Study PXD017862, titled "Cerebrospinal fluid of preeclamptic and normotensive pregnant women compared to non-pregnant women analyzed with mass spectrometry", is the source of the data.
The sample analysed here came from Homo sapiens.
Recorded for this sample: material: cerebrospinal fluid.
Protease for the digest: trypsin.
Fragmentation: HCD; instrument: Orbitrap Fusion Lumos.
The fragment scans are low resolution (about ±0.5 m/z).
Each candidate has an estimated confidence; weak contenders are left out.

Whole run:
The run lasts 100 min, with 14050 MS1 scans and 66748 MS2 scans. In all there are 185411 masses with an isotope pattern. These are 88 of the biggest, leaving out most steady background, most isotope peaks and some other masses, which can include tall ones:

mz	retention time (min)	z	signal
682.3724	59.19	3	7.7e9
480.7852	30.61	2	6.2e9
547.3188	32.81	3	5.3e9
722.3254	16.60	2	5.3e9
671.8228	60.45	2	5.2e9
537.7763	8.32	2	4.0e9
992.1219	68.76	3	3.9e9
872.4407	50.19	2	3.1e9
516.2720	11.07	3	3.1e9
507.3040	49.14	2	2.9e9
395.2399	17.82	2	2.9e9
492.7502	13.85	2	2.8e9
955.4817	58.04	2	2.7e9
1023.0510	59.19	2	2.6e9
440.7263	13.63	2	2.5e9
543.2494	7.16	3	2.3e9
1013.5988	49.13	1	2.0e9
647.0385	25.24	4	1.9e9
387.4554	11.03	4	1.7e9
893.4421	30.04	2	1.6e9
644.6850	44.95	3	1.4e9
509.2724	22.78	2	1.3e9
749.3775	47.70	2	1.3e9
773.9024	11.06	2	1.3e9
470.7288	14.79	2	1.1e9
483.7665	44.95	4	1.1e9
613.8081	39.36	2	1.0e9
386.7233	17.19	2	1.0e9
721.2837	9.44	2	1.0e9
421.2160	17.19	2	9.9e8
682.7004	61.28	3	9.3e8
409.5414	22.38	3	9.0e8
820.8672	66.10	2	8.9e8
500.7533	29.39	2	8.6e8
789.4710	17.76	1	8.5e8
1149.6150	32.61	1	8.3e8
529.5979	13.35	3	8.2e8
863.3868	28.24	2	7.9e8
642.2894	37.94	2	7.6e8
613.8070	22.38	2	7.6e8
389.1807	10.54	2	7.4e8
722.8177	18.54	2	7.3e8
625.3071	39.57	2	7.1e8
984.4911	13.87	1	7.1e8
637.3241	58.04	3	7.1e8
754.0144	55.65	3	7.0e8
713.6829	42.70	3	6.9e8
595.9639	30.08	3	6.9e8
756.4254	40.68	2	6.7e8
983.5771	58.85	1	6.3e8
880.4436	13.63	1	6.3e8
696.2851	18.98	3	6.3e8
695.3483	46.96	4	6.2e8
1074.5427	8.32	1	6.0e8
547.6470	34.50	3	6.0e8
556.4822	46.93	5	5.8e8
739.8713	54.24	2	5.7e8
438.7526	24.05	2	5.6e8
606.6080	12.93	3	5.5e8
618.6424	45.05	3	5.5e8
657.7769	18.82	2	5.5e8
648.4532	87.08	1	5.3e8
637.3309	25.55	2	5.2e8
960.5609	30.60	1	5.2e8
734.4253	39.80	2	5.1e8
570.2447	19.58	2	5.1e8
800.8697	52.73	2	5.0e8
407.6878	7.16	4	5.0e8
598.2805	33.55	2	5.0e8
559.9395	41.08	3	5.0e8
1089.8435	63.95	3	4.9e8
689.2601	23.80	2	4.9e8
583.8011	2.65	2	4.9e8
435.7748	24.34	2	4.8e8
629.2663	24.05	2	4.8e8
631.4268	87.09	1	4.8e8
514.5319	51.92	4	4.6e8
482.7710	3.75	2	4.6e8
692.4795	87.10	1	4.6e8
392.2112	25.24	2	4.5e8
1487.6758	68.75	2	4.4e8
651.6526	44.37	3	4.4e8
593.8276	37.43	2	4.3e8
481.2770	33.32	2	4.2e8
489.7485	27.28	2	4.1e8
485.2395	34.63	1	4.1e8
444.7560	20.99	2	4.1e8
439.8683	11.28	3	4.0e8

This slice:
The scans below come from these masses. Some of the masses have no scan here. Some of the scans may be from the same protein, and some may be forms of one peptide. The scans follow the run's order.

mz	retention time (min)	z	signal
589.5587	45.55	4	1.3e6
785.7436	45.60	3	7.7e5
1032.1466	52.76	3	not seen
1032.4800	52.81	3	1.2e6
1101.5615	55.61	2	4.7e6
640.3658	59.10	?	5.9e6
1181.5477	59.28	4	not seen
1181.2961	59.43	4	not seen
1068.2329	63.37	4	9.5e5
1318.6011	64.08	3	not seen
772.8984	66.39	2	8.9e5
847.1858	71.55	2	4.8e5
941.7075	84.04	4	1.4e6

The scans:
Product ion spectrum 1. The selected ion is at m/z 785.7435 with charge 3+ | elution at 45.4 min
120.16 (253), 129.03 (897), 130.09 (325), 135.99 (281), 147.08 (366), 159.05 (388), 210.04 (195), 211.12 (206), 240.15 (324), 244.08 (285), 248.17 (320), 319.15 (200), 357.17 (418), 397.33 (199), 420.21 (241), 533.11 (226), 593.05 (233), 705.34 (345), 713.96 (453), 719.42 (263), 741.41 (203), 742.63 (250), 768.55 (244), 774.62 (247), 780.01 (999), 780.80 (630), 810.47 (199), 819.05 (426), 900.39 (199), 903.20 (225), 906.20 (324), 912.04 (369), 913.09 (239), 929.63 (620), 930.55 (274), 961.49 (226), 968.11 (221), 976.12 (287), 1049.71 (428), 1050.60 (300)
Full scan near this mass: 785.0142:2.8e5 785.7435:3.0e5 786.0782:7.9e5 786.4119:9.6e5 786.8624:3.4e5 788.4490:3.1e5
Top candidate: EKFNHRWWGGQPLWITATK
Posterior probability: 0.99
Competing matches: none close
Explained peaks: 147.08: y1 | 248.17: y2 | 319.15: y3 | 420.21: y4 | 533.11: y5 | 719.42: y6 | 929.63: y8 | 976.12: y16 2+ | 1049.71: y17 2+ | 593.05: b8 2+ | 713.96: b11 2+ | 819.05: b13 2+ | 912.04: b14 2+ | 129.03: y1-H2O | 240.15: b2-H2O | 903.20: b14-H2O 2+ | 780.01: prec-H2O 3+ | 120.16: immonium F | 159.05: immonium W | 930.55: y8 isotope

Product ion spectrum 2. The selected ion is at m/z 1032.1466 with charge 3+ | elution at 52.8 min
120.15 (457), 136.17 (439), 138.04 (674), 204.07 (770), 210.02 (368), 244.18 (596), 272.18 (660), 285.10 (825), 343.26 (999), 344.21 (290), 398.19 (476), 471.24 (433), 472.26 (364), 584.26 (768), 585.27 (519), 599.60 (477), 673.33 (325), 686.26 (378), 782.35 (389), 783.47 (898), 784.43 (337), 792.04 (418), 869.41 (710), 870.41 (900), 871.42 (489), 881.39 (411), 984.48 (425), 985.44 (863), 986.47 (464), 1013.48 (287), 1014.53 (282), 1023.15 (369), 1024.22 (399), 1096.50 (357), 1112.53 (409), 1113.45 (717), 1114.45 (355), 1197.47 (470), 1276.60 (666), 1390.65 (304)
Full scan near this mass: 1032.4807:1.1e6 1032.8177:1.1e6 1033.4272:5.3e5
Top candidate: FHLGEPEASTQFMTQNYQDSPTLQ[+0.9840]APR
Posterior probability: 0.90
Competing matches: none close
Explained peaks: 272.18: y2 | 343.26: y3 | 472.26: y4 | 585.27: y5 | 686.26: y6 | 783.47: y7 | 870.41: y8 | 985.44: y9 | 1113.45: y10 | 1276.60: y11 | 1390.65: y12 | 1013.48: y17 2+ | 285.10: b2 | 398.19: b3 | 584.26: b5 | 881.39: b8 | 1197.47: b11 | 120.15: immonium F | 136.17: immonium Y | 784.43: y7 isotope | 871.42: y8 isotope | 986.47: y9 isotope | 1114.45: y10 isotope

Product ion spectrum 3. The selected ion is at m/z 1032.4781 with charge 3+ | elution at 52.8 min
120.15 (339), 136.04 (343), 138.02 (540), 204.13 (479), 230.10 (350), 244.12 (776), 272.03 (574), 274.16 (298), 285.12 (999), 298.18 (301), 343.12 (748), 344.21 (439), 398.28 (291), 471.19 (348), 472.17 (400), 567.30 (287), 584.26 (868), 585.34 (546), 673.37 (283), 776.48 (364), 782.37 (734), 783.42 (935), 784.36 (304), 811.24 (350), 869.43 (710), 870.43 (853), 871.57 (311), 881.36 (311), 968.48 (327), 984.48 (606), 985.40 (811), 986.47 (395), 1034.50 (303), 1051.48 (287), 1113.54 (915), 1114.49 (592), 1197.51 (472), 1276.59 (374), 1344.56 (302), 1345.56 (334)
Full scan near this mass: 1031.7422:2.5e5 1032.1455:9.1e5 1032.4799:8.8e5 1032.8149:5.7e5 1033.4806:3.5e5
Top candidate: FHLGEPEASTQFMTQNYQ[+0.9840]DSPTLQAPR via the M+1 peak
Posterior probability: 0.50
Competing matches: FHLGEPEASTQFMTQN[+0.9840]YQDSPTLQ[+0.9840]APR [0.10]; FHLGEPEASTQFMTQ[+0.9840]NYQDSPTLQ[+0.9840]APR [0.10]; FHLGEPEASTQ[+0.9840]FMTQNYQDSPTLQ[+0.9840]APR [0.10]
Explained peaks (best match): 272.03: y2 | 343.12: y3 | 471.19: y4 | 782.37: y7 | 869.43: y8 | 984.48: y9 | 1113.54: y10 | 1276.59: y11 | 285.12: b2 | 398.28: b3 | 881.36: b8 | 968.48: b9 | 1197.51: b11 | 1344.56: b12 | 567.30: y5-NH3 | 1051.48: b10-H2O | 584.26: y5 or b5 | 120.15: immonium F | 136.04: immonium Y | 1114.49: y10 isotope

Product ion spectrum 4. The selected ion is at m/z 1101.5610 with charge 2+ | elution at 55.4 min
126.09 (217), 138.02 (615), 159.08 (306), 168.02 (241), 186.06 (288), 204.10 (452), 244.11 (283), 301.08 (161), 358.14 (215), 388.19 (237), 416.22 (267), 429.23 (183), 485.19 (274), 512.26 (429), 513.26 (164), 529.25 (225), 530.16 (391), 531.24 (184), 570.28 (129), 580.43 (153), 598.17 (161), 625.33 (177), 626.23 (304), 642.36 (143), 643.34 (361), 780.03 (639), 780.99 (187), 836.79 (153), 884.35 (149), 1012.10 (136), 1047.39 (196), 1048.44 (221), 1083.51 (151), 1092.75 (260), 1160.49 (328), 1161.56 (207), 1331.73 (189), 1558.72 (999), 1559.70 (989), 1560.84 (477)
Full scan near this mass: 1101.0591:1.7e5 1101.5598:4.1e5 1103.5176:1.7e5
Top candidate: ANGDATLKFEPFVLHVQC[+57.0215]R
Posterior probability: 0.85
Competing matches: none close
Explained peaks: 836.79: y13 2+ | 186.06: b2 | 358.14: b4 | 429.23: b5 | 530.16: b6 | 643.34: b7 | 1047.39: b10 | 168.02: b2-H2O | 512.26: b6-H2O | 625.33: b7-H2O | 626.23: b7-NH3 | 1092.75: prec-H2O 2+ | 531.24: b6 isotope

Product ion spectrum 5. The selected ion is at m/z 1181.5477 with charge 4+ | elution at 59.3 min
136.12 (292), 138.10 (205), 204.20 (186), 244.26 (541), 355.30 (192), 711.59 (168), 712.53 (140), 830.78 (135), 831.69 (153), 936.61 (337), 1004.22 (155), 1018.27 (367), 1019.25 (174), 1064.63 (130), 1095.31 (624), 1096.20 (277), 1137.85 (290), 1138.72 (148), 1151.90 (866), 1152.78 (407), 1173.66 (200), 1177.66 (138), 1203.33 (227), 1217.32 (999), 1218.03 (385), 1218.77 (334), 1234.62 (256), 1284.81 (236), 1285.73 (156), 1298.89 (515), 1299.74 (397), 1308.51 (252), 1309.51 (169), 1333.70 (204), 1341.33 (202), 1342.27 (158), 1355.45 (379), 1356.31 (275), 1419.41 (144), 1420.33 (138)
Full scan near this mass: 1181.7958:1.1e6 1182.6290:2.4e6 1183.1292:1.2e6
Top candidate: TNTFRPTMPEEVTRPNYPGIMYLQSDFDLGC[+57.0215]TC[+57.0215]DDKVEPK via the M+1 peak
Posterior probability: 0.70
Competing matches: TN[+0.9840]TFRPTMPEEVTRPNYPGIMYLQSDFDLGC[+57.0215]TC[+57.0215]DDKVEPK [0.10]
The 1 Da shift has two readings: isotope or deamidation.
Explained peaks (best match): 244.26: y2 | 1308.51: y11 | 711.59: y12 2+ | 936.61: b16 2+ | 1018.27: b17 2+ | 1095.31: b19 2+ | 1151.90: b20 2+ | 1217.32: b21 2+ | 1298.89: b22 2+ | 1355.45: b23 2+ | 1419.41: b24 2+ | 355.30: y3-H2O | 1234.62: y10-NH3 | 136.12: immonium Y | 1309.51: y11 isotope

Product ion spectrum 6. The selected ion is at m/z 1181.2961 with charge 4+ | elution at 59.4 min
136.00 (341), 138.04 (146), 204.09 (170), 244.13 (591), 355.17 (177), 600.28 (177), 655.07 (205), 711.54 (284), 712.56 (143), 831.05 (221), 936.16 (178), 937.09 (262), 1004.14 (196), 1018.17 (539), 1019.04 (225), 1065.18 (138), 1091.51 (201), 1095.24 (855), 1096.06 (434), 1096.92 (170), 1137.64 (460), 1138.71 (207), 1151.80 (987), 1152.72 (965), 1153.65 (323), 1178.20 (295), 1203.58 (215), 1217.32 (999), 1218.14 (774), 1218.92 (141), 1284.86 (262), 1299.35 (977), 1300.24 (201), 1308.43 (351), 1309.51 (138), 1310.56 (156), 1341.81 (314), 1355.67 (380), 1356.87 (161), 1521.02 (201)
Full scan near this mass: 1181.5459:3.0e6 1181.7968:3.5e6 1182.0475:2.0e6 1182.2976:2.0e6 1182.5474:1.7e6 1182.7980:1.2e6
Top candidate: TNTFRPTMPEEVTRPNYPGIMYLQSDFDLGC[+57.0215]TC[+57.0215]DDKVEPK
Posterior probability: 0.90
Competing matches: none close
Explained peaks: 244.13: y2 | 600.28: y5 | 1091.51: y9 | 1308.43: y11 | 655.07: y11 2+ | 711.54: y12 2+ | 831.05: b14 2+ | 1018.17: b17 2+ | 1095.24: b19 2+ | 1151.80: b20 2+ | 1217.32: b21 2+ | 355.17: y3-H2O | 136.00: immonium Y | 1309.51: y11 isotope

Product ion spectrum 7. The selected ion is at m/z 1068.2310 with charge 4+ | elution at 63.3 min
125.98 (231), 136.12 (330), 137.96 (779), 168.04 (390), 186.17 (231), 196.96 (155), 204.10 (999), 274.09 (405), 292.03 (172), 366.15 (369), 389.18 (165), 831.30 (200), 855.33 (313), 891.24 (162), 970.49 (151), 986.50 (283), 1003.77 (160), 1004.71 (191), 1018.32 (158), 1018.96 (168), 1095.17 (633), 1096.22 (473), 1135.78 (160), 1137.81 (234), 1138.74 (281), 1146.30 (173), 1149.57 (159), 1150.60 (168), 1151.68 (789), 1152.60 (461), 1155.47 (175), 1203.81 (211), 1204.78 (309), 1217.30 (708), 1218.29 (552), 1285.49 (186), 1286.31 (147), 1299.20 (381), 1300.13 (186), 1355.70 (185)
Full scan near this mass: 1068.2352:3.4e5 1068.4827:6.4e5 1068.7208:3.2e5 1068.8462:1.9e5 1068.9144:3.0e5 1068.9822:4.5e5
Top candidate: TN[+0.9840]TFRPTMPEEVTRPNYPGIMYLQSDFDLGC[+57.0215]TC[+57.0215]DDK
Posterior probability: 0.30
Competing matches: TNTFRPTMPEEVTRPN[+0.9840]YPGIMYLQSDFDLGC[+57.0215]TC[+57.0215]DDK [0.10]; TNTFRPTMPEEVTRPNYPGIMYLQSDFDLGC[+57.0215]TC[+57.0215]DDK via the M+1 peak [0.10]
Explained peaks (best match): 855.33: y7 | 831.30: b14 2+ | 1018.96: b17 2+ | 1299.20: b22 2+ | 1355.70: b23 2+ | 1217.30: y31 3+ or b21 2+ | 136.12: immonium Y

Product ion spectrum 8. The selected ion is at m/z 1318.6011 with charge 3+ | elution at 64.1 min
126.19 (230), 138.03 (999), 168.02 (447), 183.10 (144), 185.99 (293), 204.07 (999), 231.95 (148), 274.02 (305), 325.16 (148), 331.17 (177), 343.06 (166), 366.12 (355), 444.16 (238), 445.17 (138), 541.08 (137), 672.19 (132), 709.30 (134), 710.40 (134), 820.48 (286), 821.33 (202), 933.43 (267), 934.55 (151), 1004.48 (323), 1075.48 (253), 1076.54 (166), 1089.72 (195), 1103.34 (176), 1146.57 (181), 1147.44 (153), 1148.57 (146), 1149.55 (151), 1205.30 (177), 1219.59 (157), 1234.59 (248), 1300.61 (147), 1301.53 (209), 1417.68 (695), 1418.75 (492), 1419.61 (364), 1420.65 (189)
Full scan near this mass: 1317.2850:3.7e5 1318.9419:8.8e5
Top candidate: SGSETPLPETDLAHC[+57.0215]FYSGTVN[+0.9840]GDPSSAAALSLC[+57.0215]EGVR
Posterior probability: 0.55
Competing matches: none close
Explained peaks: 274.02: y2 | 138.03: y2 2+ | 331.17: y3 | 820.48: y7 | 933.43: y8 | 1004.48: y9 | 1075.48: y10 | 1146.57: y11 | 1417.68: y14 | 672.19: b7 | 343.06: b4-H2O | 444.16: b5-H2O | 204.07: a3 | 709.30: y14 2+ or b14-H2O 2+ | 934.55: y8 isotope | 1076.54: y10 isotope | 1147.44: y11 isotope | 1418.75: y14 isotope

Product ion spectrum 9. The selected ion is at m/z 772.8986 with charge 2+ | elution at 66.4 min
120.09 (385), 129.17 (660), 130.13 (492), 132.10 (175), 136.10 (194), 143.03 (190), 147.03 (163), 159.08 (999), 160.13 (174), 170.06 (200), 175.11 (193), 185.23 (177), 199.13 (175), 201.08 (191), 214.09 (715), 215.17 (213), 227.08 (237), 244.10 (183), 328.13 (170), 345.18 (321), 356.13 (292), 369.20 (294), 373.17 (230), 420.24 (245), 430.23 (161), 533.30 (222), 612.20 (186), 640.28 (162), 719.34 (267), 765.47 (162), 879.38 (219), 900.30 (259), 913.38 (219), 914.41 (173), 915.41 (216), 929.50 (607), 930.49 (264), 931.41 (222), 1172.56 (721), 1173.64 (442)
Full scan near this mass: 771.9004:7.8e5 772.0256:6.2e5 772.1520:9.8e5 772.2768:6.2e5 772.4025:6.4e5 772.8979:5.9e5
Relative to scan 1, this peptide measures about 810.43 Da lighter. Recurring here: that scan's y1, y4, y5, y6 and y8.
Top candidate: WWGGQ[+0.9840]PLWITATK
Posterior probability: 0.95
Competing matches: none close
Explained peaks: 147.03: y1 | 420.24: y4 | 533.30: y5 | 719.34: y6 | 929.50: y8 | 1172.56: y11 | 373.17: b2 | 430.23: b3 | 129.17: y1-H2O | 356.13: b2-NH3 | 345.18: a2 | 930.49: y8 isotope | 1173.64: y11 isotope

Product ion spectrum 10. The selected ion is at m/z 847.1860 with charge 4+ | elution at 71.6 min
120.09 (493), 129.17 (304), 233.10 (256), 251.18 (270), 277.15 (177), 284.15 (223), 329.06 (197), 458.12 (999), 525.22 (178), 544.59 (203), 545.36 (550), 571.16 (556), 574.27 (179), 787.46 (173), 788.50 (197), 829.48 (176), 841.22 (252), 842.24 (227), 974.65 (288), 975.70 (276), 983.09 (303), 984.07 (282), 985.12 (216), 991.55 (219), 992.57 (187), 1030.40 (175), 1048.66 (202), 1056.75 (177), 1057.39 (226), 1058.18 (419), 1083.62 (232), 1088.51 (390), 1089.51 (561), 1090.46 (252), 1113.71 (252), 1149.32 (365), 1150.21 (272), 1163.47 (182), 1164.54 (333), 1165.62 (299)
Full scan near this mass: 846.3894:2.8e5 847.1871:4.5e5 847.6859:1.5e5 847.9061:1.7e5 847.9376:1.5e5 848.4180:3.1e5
Top candidate: LHAFDQQLDLELRPDSSFLAPGFTLQ[+0.9840]NVGR
Posterior probability: 0.35
Competing matches: LHAFDQQLDLELRPDSSFLAPGFTLQN[+0.9840]VGR [0.25]; LHAFDQQ[+0.9840]LDLELRPDSSFLAPGFTLQNVGR [0.10]; LHAFDQ[+0.9840]QLDLELRPDSSFLAPGFTLQNVGR [0.10]
Same sequence; the site is what is uncertain.
Explained peaks (best match): 574.27: y5 | 788.50: y7 | 1089.51: y10 | 545.36: y10 2+ | 251.18: b2 | 1057.39: b18 2+ | 1113.71: b19 2+ | 1149.32: b20 2+ | 233.10: b2-H2O | 1163.47: b10-H2O | 1164.54: b10-NH3 | 974.65: b17-H2O 2+ or y9-H2O | 120.09: immonium F | 1090.46: y10 isotope | 1165.62: b10-NH3 isotope

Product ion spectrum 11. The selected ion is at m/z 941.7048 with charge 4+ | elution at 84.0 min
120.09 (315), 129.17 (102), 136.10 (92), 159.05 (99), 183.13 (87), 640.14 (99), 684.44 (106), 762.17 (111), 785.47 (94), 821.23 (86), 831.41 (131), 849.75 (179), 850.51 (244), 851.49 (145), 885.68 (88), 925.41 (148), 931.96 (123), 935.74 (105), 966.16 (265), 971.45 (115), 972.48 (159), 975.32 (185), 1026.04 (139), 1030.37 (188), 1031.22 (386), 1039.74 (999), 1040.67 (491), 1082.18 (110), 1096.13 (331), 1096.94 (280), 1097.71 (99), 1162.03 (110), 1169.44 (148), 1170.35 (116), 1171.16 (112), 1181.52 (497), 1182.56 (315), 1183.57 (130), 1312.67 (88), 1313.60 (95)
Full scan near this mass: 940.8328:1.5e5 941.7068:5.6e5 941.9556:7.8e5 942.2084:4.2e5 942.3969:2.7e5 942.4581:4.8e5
Top candidate: TRYDILYHTDFESGYSEIFLMPLWTSYTVSK via the M+1 peak
Posterior probability: 0.30
Competing matches: none close
Explained peaks: 684.44: y6 | 785.47: y7 | 971.45: y8 | 1181.52: y10 | 1312.67: y11 | 762.17: b6 | 925.41: b7 | 640.14: b10 2+ | 821.23: b13 2+ | 849.75: b14 2+ | 975.32: b16 2+ | 1039.74: b17 2+ | 1096.13: b18 2+ | 966.16: b16-H2O 2+ | 1030.37: b17-H2O 2+ | 120.09: immonium F | 136.10: immonium Y | 159.05: immonium W | 1182.56: y10 isotope

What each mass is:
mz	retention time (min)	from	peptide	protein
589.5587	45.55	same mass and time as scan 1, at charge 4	EKFNHRWWGGQPLWITATK	ENPP2
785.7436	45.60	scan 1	EKFNHRWWGGQPLWITATK	ENPP2
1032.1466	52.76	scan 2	FHLGEPEASTQFMTQNYQDSPTLQ[+0.9840]APR	PEBP4
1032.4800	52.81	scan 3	FHLGEPEASTQFMTQNYQ[+0.9840]DSPTLQAPR via the M+1 peak (modification uncertain)	PEBP4
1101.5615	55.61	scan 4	ANGDATLKFEPFVLHVQC[+57.0215]R	-
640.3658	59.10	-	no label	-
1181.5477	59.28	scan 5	TNTFRPTMPEEVTRPNYPGIMYLQSDFDLGC[+57.0215]TC[+57.0215]DDKVEPK via the M+1 peak (uncertain)	ENPP2, if the peptide is right
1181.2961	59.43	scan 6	TNTFRPTMPEEVTRPNYPGIMYLQSDFDLGC[+57.0215]TC[+57.0215]DDKVEPK	ENPP2
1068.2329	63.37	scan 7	TN[+0.9840]TFRPTMPEEVTRPNYPGIMYLQSDFDLGC[+57.0215]TC[+57.0215]DDK (only a guess)	ENPP2, if the peptide is right
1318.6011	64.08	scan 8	SGSETPLPETDLAHC[+57.0215]FYSGTVN[+0.9840]GDPSSAAALSLC[+57.0215]EGVR (uncertain)	ADAMTS1, if the peptide is right
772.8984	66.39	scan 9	WWGGQ[+0.9840]PLWITATK	ENPP2
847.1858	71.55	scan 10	LHAFDQQLDLELRPDSSFLAPGFTLQ[+0.9840]NVGR (only a guess)	ADAMTS1, if the peptide is right
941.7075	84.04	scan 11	TRYDILYHTDFESGYSEIFLMPLWTSYTVSK via the M+1 peak (only a guess)	ENPP2, if the peptide is right

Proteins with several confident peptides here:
- Scans 1, 6 and 9: 3 peptides of Autotaxin (ENPP2, Q13822). These scans cover residues 248-266 and 537-576 of its 863 residues. Scans 5, 7 and 11 may belong here too.